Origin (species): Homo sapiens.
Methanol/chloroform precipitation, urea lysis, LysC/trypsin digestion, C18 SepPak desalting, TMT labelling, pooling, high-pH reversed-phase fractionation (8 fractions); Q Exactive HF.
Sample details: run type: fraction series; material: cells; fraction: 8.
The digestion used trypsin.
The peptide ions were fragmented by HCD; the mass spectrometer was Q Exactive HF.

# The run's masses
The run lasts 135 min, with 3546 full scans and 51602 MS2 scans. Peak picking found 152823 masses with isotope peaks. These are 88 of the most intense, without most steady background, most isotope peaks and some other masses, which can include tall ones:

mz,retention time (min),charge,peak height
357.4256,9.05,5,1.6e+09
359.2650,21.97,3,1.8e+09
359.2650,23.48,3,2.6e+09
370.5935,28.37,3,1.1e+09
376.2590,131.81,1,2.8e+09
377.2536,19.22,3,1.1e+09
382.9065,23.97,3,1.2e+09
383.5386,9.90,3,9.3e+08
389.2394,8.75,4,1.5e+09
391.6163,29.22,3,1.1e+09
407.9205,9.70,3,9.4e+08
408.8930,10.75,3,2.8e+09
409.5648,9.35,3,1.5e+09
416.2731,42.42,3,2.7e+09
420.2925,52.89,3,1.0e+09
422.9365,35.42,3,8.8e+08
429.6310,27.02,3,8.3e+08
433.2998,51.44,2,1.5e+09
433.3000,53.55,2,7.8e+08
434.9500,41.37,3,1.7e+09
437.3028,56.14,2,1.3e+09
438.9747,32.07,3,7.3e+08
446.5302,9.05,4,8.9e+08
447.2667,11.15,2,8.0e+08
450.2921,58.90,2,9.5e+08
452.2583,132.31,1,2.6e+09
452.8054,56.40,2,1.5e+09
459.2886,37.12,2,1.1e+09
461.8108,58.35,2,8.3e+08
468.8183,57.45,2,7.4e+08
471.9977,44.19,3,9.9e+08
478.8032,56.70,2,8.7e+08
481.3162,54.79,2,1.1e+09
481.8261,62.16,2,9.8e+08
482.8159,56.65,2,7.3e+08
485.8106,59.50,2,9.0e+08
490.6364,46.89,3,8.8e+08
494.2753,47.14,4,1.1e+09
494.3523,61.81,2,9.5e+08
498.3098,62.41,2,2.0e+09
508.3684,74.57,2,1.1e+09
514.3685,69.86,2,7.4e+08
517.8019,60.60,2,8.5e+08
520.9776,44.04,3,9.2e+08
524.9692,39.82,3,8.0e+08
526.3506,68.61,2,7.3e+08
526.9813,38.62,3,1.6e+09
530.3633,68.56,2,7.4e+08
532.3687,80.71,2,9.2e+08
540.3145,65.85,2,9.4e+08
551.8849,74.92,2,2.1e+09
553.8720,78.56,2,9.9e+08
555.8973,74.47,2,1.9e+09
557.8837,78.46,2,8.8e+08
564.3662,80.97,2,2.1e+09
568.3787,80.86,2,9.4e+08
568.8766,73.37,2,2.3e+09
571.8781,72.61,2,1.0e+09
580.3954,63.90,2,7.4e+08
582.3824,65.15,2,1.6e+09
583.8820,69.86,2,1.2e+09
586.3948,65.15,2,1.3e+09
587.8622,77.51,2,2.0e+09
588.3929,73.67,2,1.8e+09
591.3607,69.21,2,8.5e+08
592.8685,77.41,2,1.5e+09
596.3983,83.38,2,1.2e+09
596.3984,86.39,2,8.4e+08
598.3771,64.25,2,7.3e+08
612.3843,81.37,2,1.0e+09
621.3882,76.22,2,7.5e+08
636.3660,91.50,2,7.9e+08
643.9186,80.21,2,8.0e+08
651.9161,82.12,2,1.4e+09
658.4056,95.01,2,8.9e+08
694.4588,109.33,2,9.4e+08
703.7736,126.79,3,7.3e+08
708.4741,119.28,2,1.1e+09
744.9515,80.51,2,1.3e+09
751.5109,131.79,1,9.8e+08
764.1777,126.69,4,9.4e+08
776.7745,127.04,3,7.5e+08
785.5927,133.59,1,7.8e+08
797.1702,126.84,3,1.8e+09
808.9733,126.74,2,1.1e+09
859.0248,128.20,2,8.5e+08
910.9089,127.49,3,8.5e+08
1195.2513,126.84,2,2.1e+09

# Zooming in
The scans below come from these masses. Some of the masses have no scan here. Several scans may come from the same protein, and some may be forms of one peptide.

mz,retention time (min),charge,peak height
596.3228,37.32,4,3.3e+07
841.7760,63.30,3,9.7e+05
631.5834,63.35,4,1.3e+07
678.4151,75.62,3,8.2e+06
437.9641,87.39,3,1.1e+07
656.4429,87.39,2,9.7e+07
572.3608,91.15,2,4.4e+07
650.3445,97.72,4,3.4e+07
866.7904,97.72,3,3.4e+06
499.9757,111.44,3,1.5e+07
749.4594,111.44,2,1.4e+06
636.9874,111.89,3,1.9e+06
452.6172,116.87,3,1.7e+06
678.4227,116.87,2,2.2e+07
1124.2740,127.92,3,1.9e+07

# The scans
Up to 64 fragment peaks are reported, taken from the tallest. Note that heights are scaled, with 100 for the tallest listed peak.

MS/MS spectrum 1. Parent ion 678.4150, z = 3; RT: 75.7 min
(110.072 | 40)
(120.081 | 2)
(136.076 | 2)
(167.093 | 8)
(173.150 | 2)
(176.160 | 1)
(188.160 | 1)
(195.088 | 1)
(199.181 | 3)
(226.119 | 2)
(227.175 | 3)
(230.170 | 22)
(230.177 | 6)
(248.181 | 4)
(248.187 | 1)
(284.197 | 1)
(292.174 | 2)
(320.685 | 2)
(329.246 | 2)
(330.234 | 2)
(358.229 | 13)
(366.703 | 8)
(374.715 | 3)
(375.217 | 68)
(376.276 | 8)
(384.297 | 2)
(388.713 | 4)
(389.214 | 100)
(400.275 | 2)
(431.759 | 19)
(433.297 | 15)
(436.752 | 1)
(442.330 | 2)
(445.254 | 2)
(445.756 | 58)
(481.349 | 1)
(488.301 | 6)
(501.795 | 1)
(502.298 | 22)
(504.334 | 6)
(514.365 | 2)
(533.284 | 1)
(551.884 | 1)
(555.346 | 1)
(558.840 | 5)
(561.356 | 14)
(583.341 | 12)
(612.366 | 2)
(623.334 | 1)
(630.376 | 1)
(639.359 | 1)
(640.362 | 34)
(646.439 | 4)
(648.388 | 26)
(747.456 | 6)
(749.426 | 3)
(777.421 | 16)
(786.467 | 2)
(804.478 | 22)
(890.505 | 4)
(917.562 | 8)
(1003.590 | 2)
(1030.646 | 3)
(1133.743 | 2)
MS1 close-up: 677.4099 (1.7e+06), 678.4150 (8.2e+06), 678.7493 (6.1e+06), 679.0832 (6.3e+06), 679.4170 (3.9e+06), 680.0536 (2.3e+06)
Annotation: 376.276 = y1 | 433.297 = y2 | 504.334 = y3 | 561.356 = y4 | 648.388 = y5 | 747.456 = y6 | 804.478 = y7 | 917.562 = y8 | 1030.646 = y9 | 358.229 = b1 | 583.341 = b3 | 640.362 = b4 | 777.421 = b5 | 389.214 = b5(2+) | 890.505 = b6 | 445.756 = b6(2+) | 1003.590 = b7 | 502.298 = b7(2+) | 558.840 = b8(2+) | 630.376 = y5-H2O | 786.467 = y7-H2O | 623.334 = b4-NH3 | 436.752 = b6-H2O(2+) | 330.234 = a1 | 555.346 = a3 | 612.366 = a4 | 749.426 = a5 | 167.093 = GH-CO internal | 195.088 = GH internal | 199.181 = LL-CO internal | 226.119 = PQ internal | 227.175 = LL internal | 284.197 = LIG internal | 533.284 = PQGHL internal | 110.072 = immonium H | 230.170 = cleaved tag
Top hit: (tmt)-QPQGHLLLIGVSGAGK(tmt) (0.99)

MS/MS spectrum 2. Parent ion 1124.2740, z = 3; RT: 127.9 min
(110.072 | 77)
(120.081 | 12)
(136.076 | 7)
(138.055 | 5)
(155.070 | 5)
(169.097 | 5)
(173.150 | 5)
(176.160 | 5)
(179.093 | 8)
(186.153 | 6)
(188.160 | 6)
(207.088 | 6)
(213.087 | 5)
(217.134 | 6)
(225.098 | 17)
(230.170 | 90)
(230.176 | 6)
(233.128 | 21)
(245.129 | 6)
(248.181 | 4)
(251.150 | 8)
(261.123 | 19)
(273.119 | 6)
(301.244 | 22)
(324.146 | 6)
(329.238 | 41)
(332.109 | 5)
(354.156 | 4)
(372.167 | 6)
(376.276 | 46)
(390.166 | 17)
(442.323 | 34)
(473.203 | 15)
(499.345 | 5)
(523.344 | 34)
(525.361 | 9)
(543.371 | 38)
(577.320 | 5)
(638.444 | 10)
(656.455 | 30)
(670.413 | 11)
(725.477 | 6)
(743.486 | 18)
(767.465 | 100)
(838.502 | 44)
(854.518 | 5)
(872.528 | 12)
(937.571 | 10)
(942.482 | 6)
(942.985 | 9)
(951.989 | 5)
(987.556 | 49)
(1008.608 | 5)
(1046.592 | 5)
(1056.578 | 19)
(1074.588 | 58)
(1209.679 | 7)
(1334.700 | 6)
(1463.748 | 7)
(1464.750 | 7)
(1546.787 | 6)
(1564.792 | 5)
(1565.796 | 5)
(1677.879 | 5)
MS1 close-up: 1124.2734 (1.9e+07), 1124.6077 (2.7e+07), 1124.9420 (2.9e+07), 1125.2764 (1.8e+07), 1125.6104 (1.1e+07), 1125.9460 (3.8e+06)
Annotation: 376.276 = y1 | 523.344 = y2 | 670.413 = y3 | 767.465 = y4 | 838.502 = y5 | 937.571 = y6 | 1008.608 = y7 | 1209.679 = y9 | 329.238 = b1 | 442.323 = b2 | 543.371 = b3 | 656.455 = b4 | 743.486 = b5 | 872.528 = b6 | 987.556 = b7 | 1074.588 = b8 | 1334.700 = b10 | 1463.748 = b11 | 1564.792 = b12 | 1677.879 = b13 | 525.361 = b3-H2O | 638.444 = b4-H2O | 725.477 = b5-H2O | 854.518 = b6-H2O | 1056.578 = b8-H2O | 1546.787 = b12-H2O | 942.482 = b15-H2O(2+) | 301.244 = a1 | 1046.592 = a8 | 169.097 = AP internal | 207.088 = HS-H2O internal | 217.134 = PF-CO internal | 225.098 = HS internal | 233.128 = PY-CO internal | 245.129 = PF internal | 251.150 = LH internal | 261.123 = PY internal | 273.119 = SNA internal | 332.109 = SED internal | 354.156 = HSF-H2O internal | 372.167 = HSF internal | 390.166 = PYE internal | 110.072 = immonium H | 120.081 = immonium F | 136.076 = immonium Y | 230.170 = cleaved tag | 942.985 = b15-H2O(2+)+i | 1464.750 = b11+i | 1565.796 = b12+i
Top hit: (tmt)-VLTLSEDSPYETLHSFISNAVAPFFK(tmt) (0.99)

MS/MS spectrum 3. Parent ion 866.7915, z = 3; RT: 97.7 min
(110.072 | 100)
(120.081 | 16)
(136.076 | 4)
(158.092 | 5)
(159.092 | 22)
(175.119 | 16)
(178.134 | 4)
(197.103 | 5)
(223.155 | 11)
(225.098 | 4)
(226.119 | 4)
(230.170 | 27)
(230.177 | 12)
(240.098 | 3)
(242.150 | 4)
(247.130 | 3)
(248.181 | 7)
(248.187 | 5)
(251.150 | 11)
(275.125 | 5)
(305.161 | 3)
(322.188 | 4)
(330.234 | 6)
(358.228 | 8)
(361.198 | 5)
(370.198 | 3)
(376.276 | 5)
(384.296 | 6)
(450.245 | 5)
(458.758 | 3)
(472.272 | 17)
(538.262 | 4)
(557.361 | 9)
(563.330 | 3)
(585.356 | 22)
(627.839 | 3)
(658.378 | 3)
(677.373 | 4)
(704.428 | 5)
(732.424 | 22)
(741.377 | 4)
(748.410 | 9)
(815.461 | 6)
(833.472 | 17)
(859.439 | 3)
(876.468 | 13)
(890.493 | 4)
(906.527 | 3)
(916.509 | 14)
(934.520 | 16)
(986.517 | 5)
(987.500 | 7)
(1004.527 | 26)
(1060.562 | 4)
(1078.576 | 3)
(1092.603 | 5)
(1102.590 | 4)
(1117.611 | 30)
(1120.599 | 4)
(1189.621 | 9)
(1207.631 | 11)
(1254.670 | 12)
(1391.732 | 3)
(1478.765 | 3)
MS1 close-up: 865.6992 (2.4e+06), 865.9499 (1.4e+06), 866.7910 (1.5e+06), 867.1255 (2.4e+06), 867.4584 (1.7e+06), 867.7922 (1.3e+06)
Annotation: 175.119 = y1 | 322.188 = y2 | 450.245 = y3 | 563.330 = y4 | 677.373 = y5 | 748.410 = y6 | 876.468 = y7 | 1004.527 = y8 | 1117.611 = y9 | 1254.670 = y10 | 627.839 = y10(2+) | 1391.732 = y11 | 1478.765 = y12 | 358.228 = b1 | 472.272 = b2 | 585.356 = b3 | 732.424 = b4 | 833.472 = b5 | 934.520 = b6 | 1120.599 = b7 | 1207.631 = b8 | 741.377 = b10(2+) | 158.092 = y1-NH3 | 305.161 = y2-NH3 | 859.439 = y7-NH3 | 987.500 = y8-NH3 | 815.461 = b5-H2O | 916.509 = b6-H2O | 1102.590 = b7-H2O | 1189.621 = b8-H2O | 330.234 = a1 | 557.361 = a3 | 704.428 = a4 | 906.527 = a6 | 1092.603 = a7 | 197.103 = SH-CO internal | 223.155 = HL-CO internal | 225.098 = SH internal | 242.150 = LQ internal | 247.130 = HH-CO internal | 251.150 = HL internal | 275.125 = HH internal | 110.072 = immonium H | 120.081 = immonium F | 159.092 = immonium W | 230.170 = cleaved tag
Top hit: (tmt)-QNLFTTWSHHLQQANIQFR (0.99)

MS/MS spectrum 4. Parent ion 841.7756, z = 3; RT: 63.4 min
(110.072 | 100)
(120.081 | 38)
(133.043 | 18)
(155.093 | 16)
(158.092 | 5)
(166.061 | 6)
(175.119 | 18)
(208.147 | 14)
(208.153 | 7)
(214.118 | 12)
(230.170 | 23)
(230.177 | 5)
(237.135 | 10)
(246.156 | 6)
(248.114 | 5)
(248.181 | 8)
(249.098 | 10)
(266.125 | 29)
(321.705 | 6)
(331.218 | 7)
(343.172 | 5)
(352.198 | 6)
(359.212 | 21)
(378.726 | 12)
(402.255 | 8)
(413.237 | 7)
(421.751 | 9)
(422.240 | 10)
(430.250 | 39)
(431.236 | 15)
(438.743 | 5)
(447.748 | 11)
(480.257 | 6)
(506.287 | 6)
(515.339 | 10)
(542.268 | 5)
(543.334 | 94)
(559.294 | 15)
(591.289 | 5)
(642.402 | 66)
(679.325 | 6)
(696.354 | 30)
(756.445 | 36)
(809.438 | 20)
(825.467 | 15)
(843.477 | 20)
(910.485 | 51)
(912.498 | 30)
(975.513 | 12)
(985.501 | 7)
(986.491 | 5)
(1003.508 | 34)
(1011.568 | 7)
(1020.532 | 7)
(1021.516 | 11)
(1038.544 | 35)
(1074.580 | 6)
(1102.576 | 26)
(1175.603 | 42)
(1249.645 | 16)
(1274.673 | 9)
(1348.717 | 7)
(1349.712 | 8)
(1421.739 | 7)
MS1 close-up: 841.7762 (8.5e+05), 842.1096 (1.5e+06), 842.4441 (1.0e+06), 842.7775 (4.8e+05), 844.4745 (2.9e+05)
Annotation: 175.119 = y1 | 246.156 = y2 | 431.236 = y4 | 559.294 = y5 | 696.354 = y6 | 809.438 = y7 | 910.485 = y8 | 1038.544 = y9 | 1175.603 = y10 | 1274.673 = y11 | 1421.739 = y12 | 359.212 = b1 | 430.250 = b2 | 543.334 = b3 | 642.402 = b4 | 756.445 = b5 | 843.477 = b6 | 1003.508 = b7 | 1102.576 = b8 | 1249.645 = b9 | 1348.717 = b10 | 158.092 = y1-NH3 | 343.172 = y3-NH3 | 542.268 = y5-NH3 | 679.325 = y6-NH3 | 1020.532 = y9-H2O | 1021.516 = y9-NH3 | 825.467 = b6-H2O | 985.501 = b7-H2O | 331.218 = a1 | 402.255 = a2 | 515.339 = a3 | 975.513 = a7 | 1074.580 = a8 | 214.118 = VN internal | 237.135 = VH internal | 266.125 = HQ internal | 352.198 = TLH internal | 480.257 = HQTL internal | 110.072 = immonium H | 120.081 = immonium F | 133.043 = immonium C(cam) | 230.170 = cleaved tag | 1349.712 = b10+i
Top hit: (tmt)-EAIVNSC(cam)VFVHQTLHQANAR (0.99)

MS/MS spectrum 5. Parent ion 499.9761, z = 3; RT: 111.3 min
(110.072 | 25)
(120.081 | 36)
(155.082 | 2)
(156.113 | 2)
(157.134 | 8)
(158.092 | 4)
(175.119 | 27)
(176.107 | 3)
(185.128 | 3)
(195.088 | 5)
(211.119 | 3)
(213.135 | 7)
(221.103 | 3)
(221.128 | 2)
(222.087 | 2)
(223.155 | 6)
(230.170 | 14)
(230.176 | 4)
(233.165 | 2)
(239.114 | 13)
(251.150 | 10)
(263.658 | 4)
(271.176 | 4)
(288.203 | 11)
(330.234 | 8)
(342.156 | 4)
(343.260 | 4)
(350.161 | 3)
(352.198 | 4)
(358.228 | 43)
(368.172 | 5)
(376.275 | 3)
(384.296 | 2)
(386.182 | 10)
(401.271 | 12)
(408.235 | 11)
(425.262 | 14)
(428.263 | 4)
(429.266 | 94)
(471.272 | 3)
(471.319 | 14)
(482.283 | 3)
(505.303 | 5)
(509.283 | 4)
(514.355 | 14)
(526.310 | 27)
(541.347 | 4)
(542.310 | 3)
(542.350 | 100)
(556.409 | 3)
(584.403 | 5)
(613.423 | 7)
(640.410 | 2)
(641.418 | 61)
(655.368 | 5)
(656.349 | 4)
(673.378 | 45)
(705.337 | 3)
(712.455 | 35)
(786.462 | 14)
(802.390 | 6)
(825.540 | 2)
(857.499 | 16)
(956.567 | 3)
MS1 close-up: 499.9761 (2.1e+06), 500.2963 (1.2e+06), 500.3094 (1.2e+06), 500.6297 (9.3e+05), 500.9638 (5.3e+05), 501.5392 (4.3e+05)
Annotation: 175.119 = y1 | 288.203 = y2 | 425.262 = y3 | 213.135 = y3(2+) | 526.310 = y4 | 263.658 = y4(2+) | 673.378 = y5 | 786.462 = y6 | 857.499 = y7 | 956.567 = y8 | 358.228 = b1 | 429.266 = b2 | 542.350 = b3 | 641.418 = b4 | 712.455 = b5 | 825.540 = b6 | 158.092 = y1-NH3 | 271.176 = y2-NH3 | 408.235 = y3-NH3 | 509.283 = y4-NH3 | 655.368 = y5-H2O | 656.349 = y5-NH3 | 330.234 = a1 | 401.271 = a2 | 514.355 = a3 | 613.423 = a4 | 157.134 = AL-CO internal | 185.128 = AL internal | 211.119 = TH-CO internal | 221.103 = TH-H2O internal | 223.155 = HL-CO internal | 239.114 = TH internal | 251.150 = HL internal | 352.198 = THL internal | 368.172 = FTH-H2O internal | 386.182 = FTH internal | 110.072 = immonium H | 120.081 = immonium F | 230.170 = cleaved tag
Top hit: (tmt)-QALVAIFTHLR (0.99)

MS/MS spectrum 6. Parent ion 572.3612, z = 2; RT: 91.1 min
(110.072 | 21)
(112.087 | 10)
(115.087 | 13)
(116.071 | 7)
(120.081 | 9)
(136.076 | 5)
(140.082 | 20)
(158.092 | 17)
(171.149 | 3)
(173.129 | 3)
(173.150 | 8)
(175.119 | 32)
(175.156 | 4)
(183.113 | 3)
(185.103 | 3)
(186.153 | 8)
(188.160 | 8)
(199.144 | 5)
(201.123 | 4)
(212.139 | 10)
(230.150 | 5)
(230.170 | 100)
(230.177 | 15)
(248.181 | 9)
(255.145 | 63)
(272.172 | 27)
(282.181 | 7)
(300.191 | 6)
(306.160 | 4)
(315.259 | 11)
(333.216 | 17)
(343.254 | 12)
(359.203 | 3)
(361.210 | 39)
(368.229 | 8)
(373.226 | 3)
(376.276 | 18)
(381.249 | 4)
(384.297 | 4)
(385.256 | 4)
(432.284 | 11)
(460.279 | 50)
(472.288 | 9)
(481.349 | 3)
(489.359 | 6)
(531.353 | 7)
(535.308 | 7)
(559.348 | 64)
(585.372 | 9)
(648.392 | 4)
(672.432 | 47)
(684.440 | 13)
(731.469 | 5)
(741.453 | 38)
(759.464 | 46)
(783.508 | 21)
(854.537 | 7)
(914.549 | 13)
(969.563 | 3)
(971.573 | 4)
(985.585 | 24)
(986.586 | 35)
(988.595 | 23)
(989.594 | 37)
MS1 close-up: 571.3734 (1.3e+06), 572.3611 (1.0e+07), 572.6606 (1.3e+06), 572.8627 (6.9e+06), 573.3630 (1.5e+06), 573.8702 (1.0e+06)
Annotation: 175.119 = y1 | 272.172 = y2 | 385.256 = y3 | 472.288 = y4 | 585.372 = y5 | 684.440 = y6 | 783.508 = y7 | 361.210 = b1 | 460.279 = b2 | 559.348 = b3 | 672.432 = b4 | 759.464 = b5 | 158.092 = y1-NH3 | 255.145 = y2-NH3 | 368.229 = y3-NH3 | 741.453 = b5-H2O | 854.537 = b6-H2O | 333.216 = a1 | 432.284 = a2 | 531.353 = a3 | 731.469 = a5 | 171.149 = VV-CO internal | 173.129 = LS-CO internal | 183.113 = LS-H2O internal | 199.144 = VV internal | 201.123 = LS internal | 282.181 = VLS-H2O internal | 300.191 = VLS internal | 112.087 = immonium R-NH3 | 230.170 = cleaved tag
Top hit: (tmt)-MVVLSLPR (0.99)

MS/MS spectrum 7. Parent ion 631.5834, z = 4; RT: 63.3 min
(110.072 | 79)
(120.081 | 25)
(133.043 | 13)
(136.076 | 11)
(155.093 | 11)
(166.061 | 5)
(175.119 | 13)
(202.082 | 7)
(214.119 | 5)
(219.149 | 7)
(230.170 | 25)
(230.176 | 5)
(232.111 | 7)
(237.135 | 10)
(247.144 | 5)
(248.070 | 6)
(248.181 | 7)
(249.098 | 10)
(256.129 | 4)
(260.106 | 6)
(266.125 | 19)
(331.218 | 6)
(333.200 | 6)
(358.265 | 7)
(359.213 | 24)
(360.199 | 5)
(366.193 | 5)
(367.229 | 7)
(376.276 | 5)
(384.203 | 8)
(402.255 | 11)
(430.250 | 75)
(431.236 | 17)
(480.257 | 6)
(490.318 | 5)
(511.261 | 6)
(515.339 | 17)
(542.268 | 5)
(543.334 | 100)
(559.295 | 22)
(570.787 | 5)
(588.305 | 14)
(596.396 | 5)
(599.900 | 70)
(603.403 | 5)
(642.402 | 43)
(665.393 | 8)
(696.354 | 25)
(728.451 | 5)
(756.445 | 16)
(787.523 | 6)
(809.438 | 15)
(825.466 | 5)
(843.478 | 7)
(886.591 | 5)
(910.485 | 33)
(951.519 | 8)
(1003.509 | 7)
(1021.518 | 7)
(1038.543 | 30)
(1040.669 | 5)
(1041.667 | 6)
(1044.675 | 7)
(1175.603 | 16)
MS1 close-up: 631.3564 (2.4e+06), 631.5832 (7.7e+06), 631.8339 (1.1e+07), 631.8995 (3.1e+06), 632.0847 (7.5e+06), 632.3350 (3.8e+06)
Same neutral mass as scan 4, at another charge and at about the same time. Shared peaks include that scan's y1, y4, y5, y6, y7, y8, y9 and y10.
Annotation: 175.119 = y1 | 360.199 = y3 | 431.236 = y4 | 559.295 = y5 | 696.354 = y6 | 809.438 = y7 | 910.485 = y8 | 1038.543 = y9 | 1175.603 = y10 | 588.305 = y10(2+) | 359.213 = b1 | 430.250 = b2 | 543.334 = b3 | 642.402 = b4 | 756.445 = b5 | 843.478 = b6 | 1003.509 = b7 | 542.268 = y5-NH3 | 1021.518 = y9-NH3 | 511.261 = y9-NH3(2+) | 825.466 = b6-H2O | 331.218 = a1 | 402.255 = a2 | 515.339 = a3 | 728.451 = a5 | 202.082 = NS internal | 214.119 = VN internal | 219.149 = VF-CO internal | 232.111 = C(cam)V-CO internal | 237.135 = VH internal | 247.144 = VF internal | 248.070 = SC(cam) internal | 260.106 = C(cam)V internal | 266.125 = HQ internal | 384.203 = FVH internal | 480.257 = HQTL internal | 110.072 = immonium H | 120.081 = immonium F | 133.043 = immonium C(cam) | 230.170 = cleaved tag
Top hit: (tmt)-EAIVNSC(cam)VFVHQTLHQANAR (0.99)

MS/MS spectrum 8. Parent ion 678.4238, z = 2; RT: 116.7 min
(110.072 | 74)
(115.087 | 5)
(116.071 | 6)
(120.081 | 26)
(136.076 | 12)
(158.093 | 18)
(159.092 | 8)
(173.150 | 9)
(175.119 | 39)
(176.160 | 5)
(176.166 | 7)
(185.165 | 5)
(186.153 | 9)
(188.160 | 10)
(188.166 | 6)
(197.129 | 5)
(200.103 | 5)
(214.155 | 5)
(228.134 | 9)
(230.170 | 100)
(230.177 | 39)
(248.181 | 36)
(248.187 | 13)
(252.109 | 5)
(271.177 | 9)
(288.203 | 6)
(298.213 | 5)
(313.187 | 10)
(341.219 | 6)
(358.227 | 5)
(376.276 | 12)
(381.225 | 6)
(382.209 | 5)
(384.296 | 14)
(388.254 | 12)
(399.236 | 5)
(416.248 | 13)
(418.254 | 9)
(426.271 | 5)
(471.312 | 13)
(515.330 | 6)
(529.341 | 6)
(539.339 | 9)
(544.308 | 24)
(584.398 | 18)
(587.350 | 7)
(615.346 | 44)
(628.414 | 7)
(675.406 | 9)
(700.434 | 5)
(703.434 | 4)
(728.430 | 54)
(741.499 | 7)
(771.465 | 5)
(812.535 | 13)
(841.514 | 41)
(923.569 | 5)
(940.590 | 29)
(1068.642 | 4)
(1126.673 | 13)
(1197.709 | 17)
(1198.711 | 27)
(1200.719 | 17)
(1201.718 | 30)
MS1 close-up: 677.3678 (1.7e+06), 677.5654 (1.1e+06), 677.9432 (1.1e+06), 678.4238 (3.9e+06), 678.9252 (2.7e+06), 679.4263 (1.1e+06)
Annotation: 175.119 = y1 | 288.203 = y2 | 515.330 = y4 | 628.414 = y5 | 741.499 = y6 | 812.535 = y7 | 416.248 = b1 | 544.308 = b2 | 615.346 = b3 | 728.430 = b4 | 841.514 = b5 | 940.590 = b6 | 1068.642 = b7 | 158.093 = y1-NH3 | 271.177 = y2-NH3 | 399.236 = y3-NH3 | 388.254 = a1 | 587.350 = a3 | 700.434 = a4 | 298.213 = ALL internal | 313.187 = QAL internal | 341.219 = LVQ internal | 426.271 = QALL internal | 159.092 = immonium W | 230.170 = cleaved tag
Top hit: (tmt)-WQALLVQIR (0.99)

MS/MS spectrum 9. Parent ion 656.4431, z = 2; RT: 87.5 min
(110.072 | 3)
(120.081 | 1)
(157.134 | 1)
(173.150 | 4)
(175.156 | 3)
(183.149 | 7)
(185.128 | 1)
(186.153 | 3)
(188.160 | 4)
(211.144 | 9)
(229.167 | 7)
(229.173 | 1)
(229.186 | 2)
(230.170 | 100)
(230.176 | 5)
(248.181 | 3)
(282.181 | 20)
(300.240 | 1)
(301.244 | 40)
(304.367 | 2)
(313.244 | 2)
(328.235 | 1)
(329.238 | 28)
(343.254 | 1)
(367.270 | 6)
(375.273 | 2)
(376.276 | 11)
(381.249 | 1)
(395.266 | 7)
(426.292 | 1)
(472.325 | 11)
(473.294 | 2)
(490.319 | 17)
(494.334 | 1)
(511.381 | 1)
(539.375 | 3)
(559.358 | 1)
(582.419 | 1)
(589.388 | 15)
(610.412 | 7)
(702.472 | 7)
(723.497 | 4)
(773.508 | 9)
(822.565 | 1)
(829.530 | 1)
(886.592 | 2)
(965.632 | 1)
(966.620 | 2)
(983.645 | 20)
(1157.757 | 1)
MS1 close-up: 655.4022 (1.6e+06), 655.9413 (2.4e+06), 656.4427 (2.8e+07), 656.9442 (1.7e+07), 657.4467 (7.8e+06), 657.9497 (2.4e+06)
Annotation: 376.276 = y1 | 490.319 = y2 | 589.388 = y3 | 702.472 = y4 | 773.508 = y5 | 886.592 = y6 | 983.645 = y7 | 329.238 = b1 | 426.292 = b2 | 539.375 = b3 | 610.412 = b4 | 723.497 = b5 | 822.565 = b6 | 473.294 = y2-NH3 | 966.620 = y7-NH3 | 301.244 = a1 | 511.381 = a3 | 582.419 = a4 | 157.134 = LA-CO internal | 183.149 = PL-CO internal | 185.128 = LA internal | 211.144 = PL internal | 282.181 = PLA internal | 395.266 = PLAI internal | 494.334 = PLAIV internal | 230.170 = cleaved tag
Top hit: (tmt)-VPLAIVNK(tmt) (0.99)

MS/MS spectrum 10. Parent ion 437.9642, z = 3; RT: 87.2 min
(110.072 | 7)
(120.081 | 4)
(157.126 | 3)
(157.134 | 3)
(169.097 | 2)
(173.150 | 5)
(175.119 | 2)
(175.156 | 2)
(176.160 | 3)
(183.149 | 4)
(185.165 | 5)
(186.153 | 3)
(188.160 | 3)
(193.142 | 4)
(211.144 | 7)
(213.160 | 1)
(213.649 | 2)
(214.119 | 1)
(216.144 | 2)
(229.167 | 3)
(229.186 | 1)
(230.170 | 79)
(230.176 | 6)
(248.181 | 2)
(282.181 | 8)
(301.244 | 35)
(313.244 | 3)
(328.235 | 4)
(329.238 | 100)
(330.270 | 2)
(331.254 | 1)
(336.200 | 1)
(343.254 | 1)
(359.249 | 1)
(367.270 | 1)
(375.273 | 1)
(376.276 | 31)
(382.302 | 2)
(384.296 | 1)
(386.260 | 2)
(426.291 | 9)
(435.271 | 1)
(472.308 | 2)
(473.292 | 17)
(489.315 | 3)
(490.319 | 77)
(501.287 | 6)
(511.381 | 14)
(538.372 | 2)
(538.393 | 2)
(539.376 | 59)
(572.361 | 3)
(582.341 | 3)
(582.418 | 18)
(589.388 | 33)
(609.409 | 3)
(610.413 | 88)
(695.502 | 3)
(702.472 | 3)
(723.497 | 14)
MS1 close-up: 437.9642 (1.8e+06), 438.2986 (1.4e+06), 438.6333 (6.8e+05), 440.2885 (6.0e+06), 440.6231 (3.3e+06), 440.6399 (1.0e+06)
Same neutral mass as scan 9, at another charge and at about the same time. Shared peaks include scan 9's b2, b3, b4, b5, y1, y2, y3 and y4.
Annotation: 376.276 = y1 | 490.319 = y2 | 589.388 = y3 | 702.472 = y4 | 329.238 = b1 | 426.291 = b2 | 539.376 = b3 | 610.413 = b4 | 723.497 = b5 | 359.249 = y1-NH3 | 472.308 = y2-H2O | 473.292 = y2-NH3 | 572.361 = y3-NH3 | 301.244 = a1 | 511.381 = a3 | 582.418 = a4 | 695.502 = a5 | 183.149 = PL-CO internal | 185.165 = IV-CO internal | 211.144 = PL internal | 213.160 = IV internal | 214.119 = VN internal | 282.181 = PLA internal | 230.170 = cleaved tag
Top hit: (tmt)-VPLAIVNK(tmt) (0.99)

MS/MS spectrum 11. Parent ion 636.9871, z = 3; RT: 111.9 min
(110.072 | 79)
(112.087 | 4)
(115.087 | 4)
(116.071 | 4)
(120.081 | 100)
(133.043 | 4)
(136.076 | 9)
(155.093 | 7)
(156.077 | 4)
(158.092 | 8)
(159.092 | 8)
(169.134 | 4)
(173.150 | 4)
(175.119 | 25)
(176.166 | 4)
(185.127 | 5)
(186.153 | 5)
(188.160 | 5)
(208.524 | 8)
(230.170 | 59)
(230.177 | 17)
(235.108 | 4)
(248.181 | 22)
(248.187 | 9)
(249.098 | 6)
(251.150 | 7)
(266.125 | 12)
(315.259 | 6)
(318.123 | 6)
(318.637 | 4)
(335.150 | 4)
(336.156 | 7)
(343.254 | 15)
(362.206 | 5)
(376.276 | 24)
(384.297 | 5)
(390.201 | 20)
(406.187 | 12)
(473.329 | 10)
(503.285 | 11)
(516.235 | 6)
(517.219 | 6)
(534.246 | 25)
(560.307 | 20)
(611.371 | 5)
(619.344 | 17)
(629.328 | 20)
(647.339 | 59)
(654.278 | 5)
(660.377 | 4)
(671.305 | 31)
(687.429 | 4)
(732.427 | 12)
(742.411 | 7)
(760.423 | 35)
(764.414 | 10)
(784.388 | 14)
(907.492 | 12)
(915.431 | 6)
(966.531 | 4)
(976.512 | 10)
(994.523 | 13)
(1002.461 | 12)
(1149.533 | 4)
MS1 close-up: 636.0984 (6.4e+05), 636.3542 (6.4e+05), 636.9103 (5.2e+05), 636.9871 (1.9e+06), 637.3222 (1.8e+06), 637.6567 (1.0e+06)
Annotation: 175.119 = y1 | 335.150 = y2 | 406.187 = y3 | 534.246 = y4 | 671.305 = y5 | 336.156 = y5(2+) | 784.388 = y6 | 915.431 = y7 | 1002.461 = y8 | 1149.533 = y9 | 390.201 = b1 | 503.285 = b2 | 560.307 = b3 | 647.339 = b4 | 760.423 = b5 | 907.492 = b6 | 994.523 = b7 | 158.092 = y1-NH3 | 318.123 = y2-NH3 | 516.235 = y4-H2O | 517.219 = y4-NH3 | 654.278 = y5-NH3 | 629.328 = b4-H2O | 742.411 = b5-H2O | 976.512 = b7-H2O | 362.206 = a1 | 619.344 = a4 | 732.427 = a5 | 966.531 = a7 | 235.108 = FS internal | 251.150 = LH internal | 266.125 = HQ internal | 110.072 = immonium H | 112.087 = immonium R-NH3 | 120.081 = immonium F | 133.043 = immonium C(cam) | 230.170 = cleaved tag
Top hit: (tmt)-C(cam)LGSLFSMLHQAC(cam)R (0.99)

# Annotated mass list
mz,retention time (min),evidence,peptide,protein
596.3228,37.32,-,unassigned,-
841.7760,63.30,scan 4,(tmt)-EAIVNSC(cam)VFVHQTLHQANAR,DYNC1H1
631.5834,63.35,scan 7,(tmt)-EAIVNSC(cam)VFVHQTLHQANAR,DYNC1H1
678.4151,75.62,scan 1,(tmt)-QPQGHLLLIGVSGAGK(tmt),DYNC1H1
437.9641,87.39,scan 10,(tmt)-VPLAIVNK(tmt),DYNC1H1
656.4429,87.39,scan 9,(tmt)-VPLAIVNK(tmt),DYNC1H1
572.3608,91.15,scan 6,(tmt)-MVVLSLPR,DYNC1H1
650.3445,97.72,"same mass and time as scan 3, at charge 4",(tmt)-QNLFTTWSHHLQQANIQFR,DYNC1H1
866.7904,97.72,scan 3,(tmt)-QNLFTTWSHHLQQANIQFR,DYNC1H1
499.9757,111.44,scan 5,(tmt)-QALVAIFTHLR,DYNC1H1
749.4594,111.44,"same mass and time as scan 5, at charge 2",(tmt)-QALVAIFTHLR,DYNC1H1
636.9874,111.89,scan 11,(tmt)-C(cam)LGSLFSMLHQAC(cam)R,DYNC1H1
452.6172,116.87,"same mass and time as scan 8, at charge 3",(tmt)-WQALLVQIR,DYNC1H1
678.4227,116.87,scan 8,(tmt)-WQALLVQIR,DYNC1H1
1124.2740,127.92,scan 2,(tmt)-VLTLSEDSPYETLHSFISNAVAPFFK(tmt),DYNC1H1

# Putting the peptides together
- Scans 1, 2, 3, 4, 5, 6, 7, 8, 9, 10 and 11: 9 peptides of Cytoplasmic dynein 1 heavy chain 1 (DYNC1H1, Q14204). These scans cover residues 137-162, 355-365, 760-767, 991-998, 1079-1087, 2454-2467, 2928-2943, 3141-3160 and 3526-3544 of its 4646 residues.